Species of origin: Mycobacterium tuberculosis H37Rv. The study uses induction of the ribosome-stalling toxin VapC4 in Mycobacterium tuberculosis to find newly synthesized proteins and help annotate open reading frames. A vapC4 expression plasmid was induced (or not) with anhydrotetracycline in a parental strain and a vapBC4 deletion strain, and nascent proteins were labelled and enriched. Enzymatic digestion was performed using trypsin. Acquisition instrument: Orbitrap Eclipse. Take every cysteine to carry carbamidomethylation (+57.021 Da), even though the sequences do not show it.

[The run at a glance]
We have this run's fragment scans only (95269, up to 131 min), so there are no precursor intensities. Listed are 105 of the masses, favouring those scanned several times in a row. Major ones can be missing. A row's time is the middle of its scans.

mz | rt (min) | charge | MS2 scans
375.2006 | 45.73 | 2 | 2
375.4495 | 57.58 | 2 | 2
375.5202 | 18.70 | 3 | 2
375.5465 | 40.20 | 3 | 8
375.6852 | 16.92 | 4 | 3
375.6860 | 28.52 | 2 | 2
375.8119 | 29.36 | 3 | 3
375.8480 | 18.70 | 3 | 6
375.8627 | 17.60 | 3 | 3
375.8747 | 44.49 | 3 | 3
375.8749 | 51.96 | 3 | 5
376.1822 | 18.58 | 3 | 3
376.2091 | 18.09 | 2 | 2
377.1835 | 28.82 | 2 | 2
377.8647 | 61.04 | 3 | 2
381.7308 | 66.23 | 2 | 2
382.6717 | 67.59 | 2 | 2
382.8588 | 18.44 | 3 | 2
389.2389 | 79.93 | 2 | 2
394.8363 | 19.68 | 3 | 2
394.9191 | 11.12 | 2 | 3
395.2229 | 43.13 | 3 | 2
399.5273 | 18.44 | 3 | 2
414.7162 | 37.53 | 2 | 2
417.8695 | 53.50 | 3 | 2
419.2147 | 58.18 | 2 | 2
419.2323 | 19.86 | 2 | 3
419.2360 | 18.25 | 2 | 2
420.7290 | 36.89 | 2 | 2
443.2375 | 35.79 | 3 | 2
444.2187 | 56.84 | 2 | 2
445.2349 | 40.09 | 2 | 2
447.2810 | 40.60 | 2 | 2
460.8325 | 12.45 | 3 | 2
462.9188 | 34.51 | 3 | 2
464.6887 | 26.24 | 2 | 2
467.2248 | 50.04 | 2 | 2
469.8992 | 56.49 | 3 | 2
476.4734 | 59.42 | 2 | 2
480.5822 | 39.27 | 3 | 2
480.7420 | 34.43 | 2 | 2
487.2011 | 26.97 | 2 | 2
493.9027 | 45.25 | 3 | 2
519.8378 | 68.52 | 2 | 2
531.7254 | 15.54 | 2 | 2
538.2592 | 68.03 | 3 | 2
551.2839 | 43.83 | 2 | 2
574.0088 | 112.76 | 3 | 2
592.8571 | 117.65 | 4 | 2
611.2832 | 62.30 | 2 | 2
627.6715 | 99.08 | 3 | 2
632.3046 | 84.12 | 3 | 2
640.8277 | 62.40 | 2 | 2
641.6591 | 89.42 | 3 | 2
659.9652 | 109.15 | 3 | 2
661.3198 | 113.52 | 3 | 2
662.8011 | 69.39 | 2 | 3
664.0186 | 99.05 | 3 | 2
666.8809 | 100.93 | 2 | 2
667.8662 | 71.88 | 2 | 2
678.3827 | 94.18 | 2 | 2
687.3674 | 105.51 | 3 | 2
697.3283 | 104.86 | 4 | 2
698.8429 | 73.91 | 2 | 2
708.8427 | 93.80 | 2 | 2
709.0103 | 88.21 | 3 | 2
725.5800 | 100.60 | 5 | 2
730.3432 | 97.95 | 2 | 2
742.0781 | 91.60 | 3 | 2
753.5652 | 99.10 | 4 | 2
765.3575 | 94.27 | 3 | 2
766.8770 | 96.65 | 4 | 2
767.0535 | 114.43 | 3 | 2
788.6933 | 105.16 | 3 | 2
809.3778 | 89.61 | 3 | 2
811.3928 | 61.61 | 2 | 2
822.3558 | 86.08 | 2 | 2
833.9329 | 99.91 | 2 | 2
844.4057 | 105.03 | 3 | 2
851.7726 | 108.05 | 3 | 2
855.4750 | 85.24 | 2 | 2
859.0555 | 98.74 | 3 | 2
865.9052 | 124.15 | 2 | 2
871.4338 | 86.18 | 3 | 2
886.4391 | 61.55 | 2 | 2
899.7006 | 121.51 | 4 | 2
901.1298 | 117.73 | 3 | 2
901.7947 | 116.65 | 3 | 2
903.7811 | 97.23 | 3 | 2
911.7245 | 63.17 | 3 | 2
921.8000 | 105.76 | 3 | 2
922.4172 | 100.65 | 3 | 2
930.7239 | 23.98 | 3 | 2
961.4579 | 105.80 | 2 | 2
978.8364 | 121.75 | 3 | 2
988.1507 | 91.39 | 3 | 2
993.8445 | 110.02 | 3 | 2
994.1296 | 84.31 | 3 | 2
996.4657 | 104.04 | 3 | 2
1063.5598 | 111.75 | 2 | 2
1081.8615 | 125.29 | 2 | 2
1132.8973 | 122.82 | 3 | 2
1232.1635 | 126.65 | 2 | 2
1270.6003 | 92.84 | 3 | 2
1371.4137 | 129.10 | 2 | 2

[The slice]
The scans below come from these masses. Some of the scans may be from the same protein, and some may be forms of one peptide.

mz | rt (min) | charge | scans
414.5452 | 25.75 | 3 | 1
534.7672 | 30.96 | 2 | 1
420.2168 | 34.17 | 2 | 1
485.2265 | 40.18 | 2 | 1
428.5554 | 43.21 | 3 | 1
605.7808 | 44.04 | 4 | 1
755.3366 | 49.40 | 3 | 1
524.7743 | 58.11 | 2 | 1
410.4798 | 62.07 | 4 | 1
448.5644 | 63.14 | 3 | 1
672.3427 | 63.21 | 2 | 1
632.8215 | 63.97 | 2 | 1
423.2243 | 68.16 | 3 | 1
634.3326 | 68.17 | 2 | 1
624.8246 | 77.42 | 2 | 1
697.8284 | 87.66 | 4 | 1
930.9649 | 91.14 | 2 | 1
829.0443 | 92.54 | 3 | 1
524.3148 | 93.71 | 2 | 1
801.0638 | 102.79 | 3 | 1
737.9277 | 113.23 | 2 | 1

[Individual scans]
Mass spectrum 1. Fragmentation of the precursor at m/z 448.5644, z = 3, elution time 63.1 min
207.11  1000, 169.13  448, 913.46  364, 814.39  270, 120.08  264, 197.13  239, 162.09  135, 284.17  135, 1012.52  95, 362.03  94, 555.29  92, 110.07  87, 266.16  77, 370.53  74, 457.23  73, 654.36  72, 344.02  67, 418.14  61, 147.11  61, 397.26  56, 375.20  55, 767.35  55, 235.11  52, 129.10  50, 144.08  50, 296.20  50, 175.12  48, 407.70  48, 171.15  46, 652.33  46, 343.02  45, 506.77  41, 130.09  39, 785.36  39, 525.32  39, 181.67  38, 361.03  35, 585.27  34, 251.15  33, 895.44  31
What it could be:
#1 SFPVVCEQLHK (confidence 99%)
From: Glucose-6-phosphate 1-dehydrogenase 2 (zwf2, P9WN73)
Peak labels: 110.07: imm(H) | 120.08: imm(F) | 129.10: y1-H2O | 130.09: y1-NH3 | 147.11: y1 | 169.13: int PV-CO | 197.13: int PV | 207.11: a2 | 235.11: b2 | 251.15: int LH | 266.16: y2-H2O | 284.17: y2 | 296.20: int PVV | 370.53: y9+++ | 397.26: y3 | 407.70: y6++ | 418.14: int CEQ | 457.23: y7++ | 506.77: y8++ | 525.32: y4 | 555.29: y9++ | 585.27: int PVVCE | 654.36: y5 | 814.39: y6 | 895.44: y7-H2O | 913.46: y7 | 1012.52: y8

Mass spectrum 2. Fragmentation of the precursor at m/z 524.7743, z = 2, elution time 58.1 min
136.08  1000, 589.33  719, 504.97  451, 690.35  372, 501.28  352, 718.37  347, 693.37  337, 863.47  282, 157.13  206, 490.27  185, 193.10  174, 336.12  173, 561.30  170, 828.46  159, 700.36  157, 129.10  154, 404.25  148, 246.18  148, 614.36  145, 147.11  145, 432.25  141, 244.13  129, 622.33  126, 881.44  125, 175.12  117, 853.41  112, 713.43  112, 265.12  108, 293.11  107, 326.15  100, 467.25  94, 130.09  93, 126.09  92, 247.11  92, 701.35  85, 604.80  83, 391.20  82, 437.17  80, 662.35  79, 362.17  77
What it could be:
#1 GYDVLPQTR (confidence 99%)
From: Conserved protein (Rv1069c, O53417)
Peak labels: 136.08: imm(Y) | 175.12: y1 | 193.10: a2 | 336.12: b3 | 501.28: y4 | 614.36: y5 | 713.43: y6 | 828.46: y7

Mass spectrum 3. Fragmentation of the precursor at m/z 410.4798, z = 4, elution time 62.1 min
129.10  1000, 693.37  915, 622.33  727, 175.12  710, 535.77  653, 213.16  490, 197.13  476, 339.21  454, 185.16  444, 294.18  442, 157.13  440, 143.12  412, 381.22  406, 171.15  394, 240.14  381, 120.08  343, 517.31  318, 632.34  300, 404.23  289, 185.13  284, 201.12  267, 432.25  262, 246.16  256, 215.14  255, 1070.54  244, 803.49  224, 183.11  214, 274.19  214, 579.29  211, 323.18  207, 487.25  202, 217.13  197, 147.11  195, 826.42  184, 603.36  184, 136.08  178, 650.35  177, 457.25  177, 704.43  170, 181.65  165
What it could be:
#1 VVIEKPFGHDLASAR (confidence 98%)
From: Glucose-6-phosphate 1-dehydrogenase 2 (zwf2, P9WN73)
Peak labels: 120.08: imm(F) | 171.15: a2 | 175.12: y1 | 246.16: y2 | 404.23: y4 | 487.25: y9++ | 517.31: y5 | 535.77: y10++ | 632.34: y6 | 826.42: y8 | 1070.54: y10

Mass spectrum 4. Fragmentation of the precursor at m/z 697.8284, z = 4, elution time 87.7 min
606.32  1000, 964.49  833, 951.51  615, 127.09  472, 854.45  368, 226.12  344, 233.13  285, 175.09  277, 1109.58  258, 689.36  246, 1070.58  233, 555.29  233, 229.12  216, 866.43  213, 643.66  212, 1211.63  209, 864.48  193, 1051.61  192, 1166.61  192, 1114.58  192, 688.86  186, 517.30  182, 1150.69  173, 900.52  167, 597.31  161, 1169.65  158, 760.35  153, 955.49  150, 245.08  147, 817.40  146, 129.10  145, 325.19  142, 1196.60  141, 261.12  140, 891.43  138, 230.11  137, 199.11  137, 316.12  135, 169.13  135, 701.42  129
What it could be:
#1 AMEDADEVPVVIYHSHTATEAYPSR (confidence 60%)
From: CysO-cysteine peptidase (mec, P9WHS1), if the peptide is right
Peak labels: 175.09: a2 | 760.35: y13++ | 866.43: y15++ | 955.49: y17-H2O++ | 964.49: y17++
Likely co-fragmented peptide: LAPYSYALGAEIK, charge 2, m/z 698.38; its peaks: 517.30: y5 | 701.42: y7 | 864.48: y8 | 951.51: y9 | 1114.58: y10 | 1211.63: y11

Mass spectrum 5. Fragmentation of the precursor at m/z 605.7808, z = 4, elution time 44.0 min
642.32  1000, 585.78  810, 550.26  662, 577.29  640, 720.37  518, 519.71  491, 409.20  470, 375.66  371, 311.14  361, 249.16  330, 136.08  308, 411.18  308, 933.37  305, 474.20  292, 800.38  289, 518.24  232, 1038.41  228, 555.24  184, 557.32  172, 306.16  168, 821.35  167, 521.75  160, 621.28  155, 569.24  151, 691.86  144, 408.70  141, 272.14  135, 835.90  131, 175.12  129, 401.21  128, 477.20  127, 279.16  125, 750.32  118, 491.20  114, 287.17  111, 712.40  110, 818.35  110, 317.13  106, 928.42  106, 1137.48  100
What it could be:
#1 RDHPDEACGVLAGPEGSDRPER (confidence 99%)
From: CysO-cysteine peptidase (mec, P9WHS1)
Peak labels: 175.12: y1 | 272.14: b2 | 279.16: y4++ | 311.14: b5++ | 317.13: int CGV | 375.66: b6++ | 401.21: y3 | 408.70: y7++ | 409.20: b3 | 411.18: b7++ | 491.20: b8++ | 519.71: b9++ | 521.75: y9++ | 550.26: y10++ | 557.32: y4 | 569.24: b10++ | 585.78: y11++ | 621.28: b5 | 642.32: y12++ | 691.86: y13++ | 720.37: y14++ | 750.32: b6 | 800.38: y15++ | 821.35: b7 | 835.90: y16++ | 928.42: y8-NH3 | 1038.41: b9 | 1137.48: b10

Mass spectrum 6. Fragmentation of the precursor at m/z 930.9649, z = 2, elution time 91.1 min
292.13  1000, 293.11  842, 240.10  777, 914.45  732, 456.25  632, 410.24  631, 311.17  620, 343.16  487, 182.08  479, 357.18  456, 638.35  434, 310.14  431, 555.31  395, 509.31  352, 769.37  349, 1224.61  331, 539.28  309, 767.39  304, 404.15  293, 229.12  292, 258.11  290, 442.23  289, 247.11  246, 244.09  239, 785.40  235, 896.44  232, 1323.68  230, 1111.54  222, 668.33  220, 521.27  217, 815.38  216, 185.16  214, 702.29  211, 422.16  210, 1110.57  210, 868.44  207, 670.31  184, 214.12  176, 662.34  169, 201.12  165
What it could be:
#1 IVDGAVTEEPVNVVEQY (confidence 99%)
From: CysO-cysteine peptidase (mec, P9WHS1)
Peak labels: 182.08: y1 | 185.16: a2 | 201.12: int VT | 214.12: int VN | 229.12: int VE | 240.10: int EQ-H2O | 244.09: int DGA | 258.11: int EQ | 292.13: y2-H2O | 293.11: y2-NH3 | 310.14: y2 | 311.17: int PVN | 343.16: int VDGA | 357.18: int VEQ | 410.24: int PVNV | 422.16: y3-NH3 | 442.23: int NVVE | 456.25: b5 | 509.31: int PVNVV | 555.31: b6 | 638.35: b7-H2O | 767.39: b8-H2O | 785.40: b8 | 896.44: b9-H2O | 914.45: b9 | 1110.57: b11 | 1224.61: b12 | 1323.68: b13

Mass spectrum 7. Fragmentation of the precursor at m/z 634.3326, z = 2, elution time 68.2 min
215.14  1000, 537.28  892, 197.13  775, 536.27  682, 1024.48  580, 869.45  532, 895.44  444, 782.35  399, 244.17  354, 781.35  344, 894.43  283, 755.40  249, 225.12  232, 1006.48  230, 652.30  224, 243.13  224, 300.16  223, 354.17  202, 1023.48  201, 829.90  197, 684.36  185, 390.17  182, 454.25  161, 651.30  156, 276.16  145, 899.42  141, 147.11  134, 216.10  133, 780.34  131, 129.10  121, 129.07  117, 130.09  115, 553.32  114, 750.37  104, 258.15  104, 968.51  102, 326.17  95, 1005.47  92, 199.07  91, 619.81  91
What it could be:
#1 ADLVNAMVAHAR (confidence 99%)
From: CysO-cysteine peptidase (mec, P9WHS1)
Peak labels: 300.16: b3 | 454.25: y4 | 553.32: y5 | 684.36: y6 | 755.40: y7 | 869.45: y8 | 968.51: y9

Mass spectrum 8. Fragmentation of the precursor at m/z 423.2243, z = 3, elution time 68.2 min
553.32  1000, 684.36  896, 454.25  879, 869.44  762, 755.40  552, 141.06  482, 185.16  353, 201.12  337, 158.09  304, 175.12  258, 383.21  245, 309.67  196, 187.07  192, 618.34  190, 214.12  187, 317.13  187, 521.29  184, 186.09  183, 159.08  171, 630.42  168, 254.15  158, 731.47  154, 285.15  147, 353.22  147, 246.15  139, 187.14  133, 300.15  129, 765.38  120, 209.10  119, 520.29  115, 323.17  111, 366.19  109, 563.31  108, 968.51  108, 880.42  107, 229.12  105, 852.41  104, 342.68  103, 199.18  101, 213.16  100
Same neutral mass as scan 7, at another charge and at about the same time. Recurring here: that scan's b3, y4, y5, y6, y7, y8 and y9.
What it could be:
#1 ADLVNAMVAHAR (confidence 99%)
From: CysO-cysteine peptidase (mec, P9WHS1)
Peak labels: 158.09: y1-NH3 | 159.08: a2 | 175.12: y1 | 185.16: int LV-CO | 186.09: int NA | 187.07: b2 | 201.12: int DL-CO | 209.10: int AH | 213.16: int LV | 214.12: int VN | 229.12: int DL | 246.15: y2 | 285.15: int VNA | 300.15: b3 | 317.13: int NAM | 342.68: y6++ | 366.19: y3-NH3 | 383.21: y3 | 454.25: y4 | 553.32: y5 | 684.36: y6 | 755.40: y7 | 852.41: y8-NH3 | 869.44: y8 | 968.51: y9

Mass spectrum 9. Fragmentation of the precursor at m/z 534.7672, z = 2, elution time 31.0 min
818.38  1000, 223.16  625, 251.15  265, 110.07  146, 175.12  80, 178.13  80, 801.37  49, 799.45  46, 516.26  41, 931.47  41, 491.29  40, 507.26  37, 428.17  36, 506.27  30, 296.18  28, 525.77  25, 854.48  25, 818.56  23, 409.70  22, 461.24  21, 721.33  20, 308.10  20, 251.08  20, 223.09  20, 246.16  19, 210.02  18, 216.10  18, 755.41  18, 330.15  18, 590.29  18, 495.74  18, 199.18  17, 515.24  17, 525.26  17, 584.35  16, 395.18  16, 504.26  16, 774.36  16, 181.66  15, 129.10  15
What it could be:
#1 HIPMTNAER (confidence 99%)
From: CysO-cysteine peptidase (mec, P9WHS1)
Peak labels: 110.07: imm(H) | 175.12: y1 | 216.10: int TN | 223.16: a2 | 251.15: b2 | 330.15: int PMT | 409.70: y7++ | 461.24: b4-H2O | 525.77: prec-H2O++ | 590.29: y5 | 721.33: y6 | 818.38: y7 | 931.47: y8

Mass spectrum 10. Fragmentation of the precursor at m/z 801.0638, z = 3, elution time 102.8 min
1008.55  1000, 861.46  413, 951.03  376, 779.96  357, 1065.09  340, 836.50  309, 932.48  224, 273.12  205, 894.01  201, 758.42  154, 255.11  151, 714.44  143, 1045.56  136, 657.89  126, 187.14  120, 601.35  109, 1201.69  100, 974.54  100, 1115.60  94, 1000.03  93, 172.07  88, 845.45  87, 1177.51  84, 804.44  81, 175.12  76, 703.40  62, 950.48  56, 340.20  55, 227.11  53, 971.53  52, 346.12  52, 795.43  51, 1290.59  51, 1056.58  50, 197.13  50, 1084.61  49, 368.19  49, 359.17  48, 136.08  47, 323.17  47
What it could be:
#1 APHLPFDATMTDELGTNAMVIR picked at isotope +1 (confidence 90%)
From: Glucose-6-phosphate 1-dehydrogenase 2 (zwf2, P9WN73)
Peak labels: 175.12: y1 | 703.40: y6 | 804.44: y7 | 861.46: y8 | 932.48: b9-H2O | 950.48: b9 | 974.54: y9

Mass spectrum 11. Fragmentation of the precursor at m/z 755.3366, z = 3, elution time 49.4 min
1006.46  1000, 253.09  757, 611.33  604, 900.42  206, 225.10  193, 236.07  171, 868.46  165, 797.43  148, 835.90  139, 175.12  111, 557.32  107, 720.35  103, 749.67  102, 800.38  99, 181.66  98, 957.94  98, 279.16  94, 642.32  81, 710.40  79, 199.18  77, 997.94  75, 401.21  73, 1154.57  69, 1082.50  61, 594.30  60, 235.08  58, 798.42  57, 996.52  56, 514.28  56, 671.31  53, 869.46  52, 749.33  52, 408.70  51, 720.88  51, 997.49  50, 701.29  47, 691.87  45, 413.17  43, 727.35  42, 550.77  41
Compared with scan 5, this peptide measures about 156.11 Da lighter. Recurring here: scan 5's y3, y4, y4++, y7++, y12++, y13++, y15++ and y16++. Shifted by that mass: scan 5's b3 to 253.09 (b2 here).
What it could be:
#1 DHPDEACGVLAGPEGSDRPER (confidence 99%)
From: CysO-cysteine peptidase (mec, P9WHS1)
Peak labels: 175.12: y1 | 225.10: a2 | 235.08: b2-H2O | 253.09: b2 | 279.16: y4++ | 401.21: y3 | 408.70: y7++ | 413.17: int PDEA | 557.32: y4 | 642.32: y12++ | 671.31: y19+++ | 691.87: y13++ | 749.33: prec-H2O+++ | 749.67: prec-NH3+++ | 800.38: y15++ | 835.90: y16++ | 900.42: y17++ | 957.94: y18++ | 997.94: y19-NH3++ | 1006.46: y19++ | 1082.50: y10-NH3
Likely co-fragmented peptide: ILEGTQASVPPQGGR, charge 2, m/z 755.41; its peaks: 514.28: y5 | 611.33: y6 | 710.40: y7 | 797.43: y8 | 868.46: y9 | 996.52: y10

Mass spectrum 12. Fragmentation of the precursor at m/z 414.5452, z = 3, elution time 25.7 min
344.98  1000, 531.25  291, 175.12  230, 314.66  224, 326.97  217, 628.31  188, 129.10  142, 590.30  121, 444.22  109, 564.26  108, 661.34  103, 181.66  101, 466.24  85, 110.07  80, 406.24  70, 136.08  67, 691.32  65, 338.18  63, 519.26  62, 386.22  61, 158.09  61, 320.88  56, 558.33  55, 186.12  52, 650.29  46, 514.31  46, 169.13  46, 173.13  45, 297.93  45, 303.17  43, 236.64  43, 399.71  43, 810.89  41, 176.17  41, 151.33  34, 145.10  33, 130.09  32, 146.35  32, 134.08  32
What it could be:
#1 M(ox)KPAHAAASWR (confidence 99%)
From: Glucose-6-phosphate 1-dehydrogenase 2 (zwf2, P9WN73)
Peak labels: 110.07: imm(H) | 158.09: y1-NH3 | 175.12: y1 | 399.71: y7++ | 444.22: b4 | 519.26: y4 | 564.26: b5-NH3 | 590.30: y5 | 661.34: y6

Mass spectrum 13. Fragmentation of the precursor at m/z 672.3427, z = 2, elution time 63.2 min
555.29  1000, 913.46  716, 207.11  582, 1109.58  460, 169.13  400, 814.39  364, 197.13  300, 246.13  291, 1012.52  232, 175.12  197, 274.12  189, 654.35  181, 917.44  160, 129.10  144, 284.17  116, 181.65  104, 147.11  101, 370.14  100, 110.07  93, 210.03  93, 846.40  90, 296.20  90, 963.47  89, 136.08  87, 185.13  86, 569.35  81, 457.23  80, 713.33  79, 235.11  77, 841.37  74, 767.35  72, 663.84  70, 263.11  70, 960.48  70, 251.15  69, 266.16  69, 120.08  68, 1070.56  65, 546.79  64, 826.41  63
The same neutral mass as scan 1, at another charge and at about the same time. The peaks in common include that scan's y1, y2, y5, y6, y7, y7++, y8 and y9++.
What it could be:
#1 SFPVVCEQLHK (confidence 99%)
From: Glucose-6-phosphate 1-dehydrogenase 2 (zwf2, P9WN73)
Peak labels: 110.07: imm(H) | 120.08: imm(F) | 129.10: y1-H2O | 147.11: y1 | 169.13: int PV-CO | 197.13: int PV | 207.11: a2 | 235.11: b2 | 251.15: int LH | 266.16: y2-H2O | 284.17: y2 | 296.20: int PVV | 457.23: y7++ | 555.29: y9++ | 654.35: y5 | 713.33: int PVVCEQ | 814.39: y6 | 913.46: y7 | 1012.52: y8 | 1109.58: y9

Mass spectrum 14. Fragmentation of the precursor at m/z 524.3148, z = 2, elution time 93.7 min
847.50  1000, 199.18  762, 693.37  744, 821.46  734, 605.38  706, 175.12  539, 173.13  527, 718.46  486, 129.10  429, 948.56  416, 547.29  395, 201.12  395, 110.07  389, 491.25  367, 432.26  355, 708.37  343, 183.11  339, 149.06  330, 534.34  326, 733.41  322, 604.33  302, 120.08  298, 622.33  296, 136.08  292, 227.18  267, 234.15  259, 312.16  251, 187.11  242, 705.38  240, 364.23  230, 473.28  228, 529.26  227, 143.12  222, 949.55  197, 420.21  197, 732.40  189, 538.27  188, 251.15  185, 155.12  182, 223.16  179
What it could be:
#1 VTEIALVFR (confidence 99%)
From: Glucose-6-phosphate 1-dehydrogenase 2 (zwf2, P9WN73)
Peak labels: 120.08: imm(F) | 173.13: a2 | 175.12: y1 | 183.11: b2-H2O | 201.12: b2 | 312.16: b3-H2O | 534.34: y4 | 605.38: y5 | 718.46: y6 | 847.50: y7 | 948.56: y8
Likely co-fragmented peptide: LKPEILAVTLAGESK, charge 3, m/z 523.65; its peaks: 234.15: y2 | 420.21: y4 | 491.25: y5 | 604.33: y6 | 705.38: y7

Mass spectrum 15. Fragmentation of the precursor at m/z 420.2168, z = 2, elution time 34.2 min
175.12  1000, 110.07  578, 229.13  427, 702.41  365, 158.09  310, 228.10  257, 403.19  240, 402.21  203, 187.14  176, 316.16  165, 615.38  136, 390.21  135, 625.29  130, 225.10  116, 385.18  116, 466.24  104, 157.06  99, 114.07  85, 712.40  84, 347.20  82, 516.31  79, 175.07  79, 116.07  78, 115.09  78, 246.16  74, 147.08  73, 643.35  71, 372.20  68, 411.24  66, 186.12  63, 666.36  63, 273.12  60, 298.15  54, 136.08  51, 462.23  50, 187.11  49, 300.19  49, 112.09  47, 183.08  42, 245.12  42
What it could be:
#1 TLYDATR (confidence 98%)
From: Possible monooxygenase (Rv1936, P95278)
Peak labels: 112.09: imm(R-NH3) | 136.08: imm(Y) | 158.09: y1-NH3 | 175.12: y1 | 187.14: a2 | 347.20: y3 | 462.23: y4 | 625.29: y5

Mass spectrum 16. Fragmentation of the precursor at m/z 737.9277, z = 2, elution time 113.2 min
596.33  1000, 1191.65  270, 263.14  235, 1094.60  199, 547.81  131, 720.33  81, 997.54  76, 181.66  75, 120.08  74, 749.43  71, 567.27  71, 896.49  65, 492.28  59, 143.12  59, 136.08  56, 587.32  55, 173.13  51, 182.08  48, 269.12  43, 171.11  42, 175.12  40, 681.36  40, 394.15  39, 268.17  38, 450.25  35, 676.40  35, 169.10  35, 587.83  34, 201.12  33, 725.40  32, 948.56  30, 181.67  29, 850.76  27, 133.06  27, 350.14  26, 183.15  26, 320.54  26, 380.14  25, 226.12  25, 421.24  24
What it could be:
#1 GLLPPTFSLVGFAR (confidence 99%)
From: Glucose-6-phosphate 1-dehydrogenase 2 (zwf2, P9WN73)
Peak labels: 120.08: imm(F) | 143.12: a2 | 171.11: b2 | 173.13: int SL-CO | 175.12: y1 | 201.12: int SL | 450.25: y4 | 547.81: y10++ | 587.32: y11-H2O++ | 596.33: y11++ | 749.43: y7 | 896.49: y8 | 997.54: y9 | 1094.60: y10 | 1191.65: y11

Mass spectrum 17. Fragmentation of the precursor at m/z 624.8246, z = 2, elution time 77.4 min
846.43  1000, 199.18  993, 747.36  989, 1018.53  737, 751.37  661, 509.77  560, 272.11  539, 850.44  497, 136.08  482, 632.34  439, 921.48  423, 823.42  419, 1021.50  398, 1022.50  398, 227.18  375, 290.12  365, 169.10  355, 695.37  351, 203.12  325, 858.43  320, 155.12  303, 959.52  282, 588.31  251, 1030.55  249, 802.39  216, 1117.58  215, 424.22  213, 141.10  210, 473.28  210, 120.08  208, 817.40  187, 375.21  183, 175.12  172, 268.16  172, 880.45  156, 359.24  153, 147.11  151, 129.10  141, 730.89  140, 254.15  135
What it could be:
#1 VMPAVYDLANR (confidence 99%)
From: Glucose-6-phosphate 1-dehydrogenase 2 (zwf2, P9WN73)
Peak labels: 136.08: imm(Y) | 175.12: y1 | 203.12: a2 | 268.16: int PAV | 473.28: y4 | 509.77: y9++ | 588.31: y5 | 751.37: y6 | 850.44: y7 | 921.48: y8 | 1018.53: y9
Likely co-fragmented peptide: MSALVDASDALR, charge 2, m/z 624.82; its peaks: 290.12: b3 | 359.24: y3 | 632.34: y6 | 747.36: y7 | 846.43: y8 | 959.52: y9 | 1030.55: y10 | 1117.58: y11

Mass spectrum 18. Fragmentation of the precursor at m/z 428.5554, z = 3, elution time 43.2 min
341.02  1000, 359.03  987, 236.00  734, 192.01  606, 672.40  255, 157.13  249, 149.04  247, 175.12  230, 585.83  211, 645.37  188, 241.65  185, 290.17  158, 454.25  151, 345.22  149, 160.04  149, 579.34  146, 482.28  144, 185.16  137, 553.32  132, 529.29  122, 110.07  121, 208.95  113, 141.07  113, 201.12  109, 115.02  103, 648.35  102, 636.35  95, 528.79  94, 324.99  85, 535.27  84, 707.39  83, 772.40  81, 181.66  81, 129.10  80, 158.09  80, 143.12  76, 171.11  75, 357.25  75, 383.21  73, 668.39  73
Compared with scan 8, the neutral mass is about 15.99 Da heavier. Shared peaks include that scan's y1, y3, y4 and y5.
What it could be:
#1 ADLVNAM(ox)VAHAR (confidence 90%)
From: CysO-cysteine peptidase (mec, P9WHS1)
Peak labels: 110.07: imm(H) | 158.09: y1-NH3 | 175.12: y1 | 383.21: y3 | 454.25: y4 | 553.32: y5 | 707.39: y7-CH4SO

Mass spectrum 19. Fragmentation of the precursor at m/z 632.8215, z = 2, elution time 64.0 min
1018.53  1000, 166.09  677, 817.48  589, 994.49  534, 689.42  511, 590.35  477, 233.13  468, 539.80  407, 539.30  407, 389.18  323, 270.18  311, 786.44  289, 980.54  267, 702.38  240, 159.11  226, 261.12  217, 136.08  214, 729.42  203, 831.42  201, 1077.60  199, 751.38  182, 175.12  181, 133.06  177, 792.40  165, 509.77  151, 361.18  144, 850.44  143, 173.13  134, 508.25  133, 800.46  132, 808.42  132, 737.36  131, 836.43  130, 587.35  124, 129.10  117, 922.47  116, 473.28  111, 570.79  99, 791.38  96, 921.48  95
Against scan 17, the neutral mass is about 15.99 Da heavier. The peaks in common include that scan's y1, y4, y6, y7, y8, y9 and y9++.
What it could be:
#1 VM(ox)PAVYDLANR (confidence 99%)
From: Glucose-6-phosphate 1-dehydrogenase 2 (zwf2, P9WN73)
Peak labels: 136.08: imm(Y) | 175.12: y1 | 473.28: y4 | 509.77: y9++ | 751.38: y6 | 850.44: y7 | 921.48: y8 | 1018.53: y9

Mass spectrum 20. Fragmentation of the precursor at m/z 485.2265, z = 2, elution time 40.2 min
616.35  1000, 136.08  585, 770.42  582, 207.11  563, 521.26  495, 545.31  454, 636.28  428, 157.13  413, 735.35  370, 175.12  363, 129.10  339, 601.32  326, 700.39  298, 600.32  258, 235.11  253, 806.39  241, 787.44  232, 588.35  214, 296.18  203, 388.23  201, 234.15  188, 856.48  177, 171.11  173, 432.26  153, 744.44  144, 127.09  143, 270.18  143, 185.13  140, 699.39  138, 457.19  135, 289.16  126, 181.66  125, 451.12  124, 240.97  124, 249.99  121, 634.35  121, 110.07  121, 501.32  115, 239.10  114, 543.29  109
What it could be:
#1 YAVDGTMGR (confidence 99%)
From: Possible monooxygenase (Rv1936, P95278)
Peak labels: 136.08: imm(Y) | 175.12: y1 | 207.11: a2 | 235.11: b2 | 521.26: y5 | 636.28: y6 | 735.35: y7 | 806.39: y8
Likely co-fragmented peptide: IGVVGPNGAGK, charge 2, m/z 484.78; its peaks: 171.11: b2 | 270.18: b3 | 543.29: y6 | 600.32: y7 | 699.39: y8

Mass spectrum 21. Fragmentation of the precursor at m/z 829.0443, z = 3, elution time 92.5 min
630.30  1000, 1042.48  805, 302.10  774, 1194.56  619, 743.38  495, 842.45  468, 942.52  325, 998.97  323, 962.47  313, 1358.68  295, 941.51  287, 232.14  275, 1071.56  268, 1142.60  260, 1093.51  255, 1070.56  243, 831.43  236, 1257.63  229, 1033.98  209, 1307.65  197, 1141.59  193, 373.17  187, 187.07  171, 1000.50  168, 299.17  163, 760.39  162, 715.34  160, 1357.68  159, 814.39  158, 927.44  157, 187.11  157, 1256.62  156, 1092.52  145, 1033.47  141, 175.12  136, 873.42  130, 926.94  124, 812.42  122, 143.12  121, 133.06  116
What it could be: none found
Part of the spectrum fits: AVQTDAEVVLPWDGR, charge 2, m/z 828.42; its peaks: 175.12: y1 | 232.14: y2 | 299.17: b3 | 630.30: y5 | 743.38: y6 | 814.39: b8 | 842.45: y7 | 1070.56: y9 | 1256.62: y11 | 1357.68: y12

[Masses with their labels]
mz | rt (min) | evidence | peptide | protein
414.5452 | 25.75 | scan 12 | M(ox)KPAHAAASWR | zwf2
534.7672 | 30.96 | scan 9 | HIPMTNAER | mec
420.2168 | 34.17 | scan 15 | TLYDATR | Possible monooxygenase (P95278)
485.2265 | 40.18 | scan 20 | YAVDGTMGR | Possible monooxygenase (P95278)
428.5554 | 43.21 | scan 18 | ADLVNAM(ox)VAHAR | mec
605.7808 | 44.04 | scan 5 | RDHPDEACGVLAGPEGSDRPER | mec
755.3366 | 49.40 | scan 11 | DHPDEACGVLAGPEGSDRPER | mec
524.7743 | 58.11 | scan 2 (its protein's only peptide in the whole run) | GYDVLPQTR | Conserved protein (O53417) (rests on one peptide)
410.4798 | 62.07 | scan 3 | VVIEKPFGHDLASAR | zwf2
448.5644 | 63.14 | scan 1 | SFPVVCEQLHK | zwf2
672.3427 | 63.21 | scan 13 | SFPVVCEQLHK | zwf2
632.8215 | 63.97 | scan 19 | VM(ox)PAVYDLANR | zwf2
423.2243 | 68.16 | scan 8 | ADLVNAMVAHAR | mec
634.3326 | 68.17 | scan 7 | ADLVNAMVAHAR | mec
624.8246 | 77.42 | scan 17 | VMPAVYDLANR | zwf2
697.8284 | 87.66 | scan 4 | AMEDADEVPVVIYHSHTATEAYPSR (uncertain) | mec, if the peptide is right
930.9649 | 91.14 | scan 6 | IVDGAVTEEPVNVVEQY | mec
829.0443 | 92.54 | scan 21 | unknown | -
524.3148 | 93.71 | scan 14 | VTEIALVFR | zwf2
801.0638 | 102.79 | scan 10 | APHLPFDATMTDELGTNAMVIR picked at isotope +1 | zwf2
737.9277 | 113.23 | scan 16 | GLLPPTFSLVGFAR | zwf2

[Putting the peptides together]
- Scans 1, 3, 10, 12, 13, 14, 16, 17 and 19: 7 peptides of Glucose-6-phosphate 1-dehydrogenase 2 (zwf2, P9WN73). These scans cover residues 1-11, 45-69, 148-158, 172-186, 372-380 and 382-403 of its 514 residues.
- Scans 5, 6, 7, 8, 9, 11 and 18: 5 peptides of CysO-cysteine peptidase (mec, P9WHS1). These scans cover residues 15-57 and 130-146 of its 146 residues. Scan 4 may belong here too.
- Scans 15 and 20: 2 peptides of Possible monooxygenase (Rv1936, P95278). These scans cover residues 16-22 and 254-262 of its 369 residues.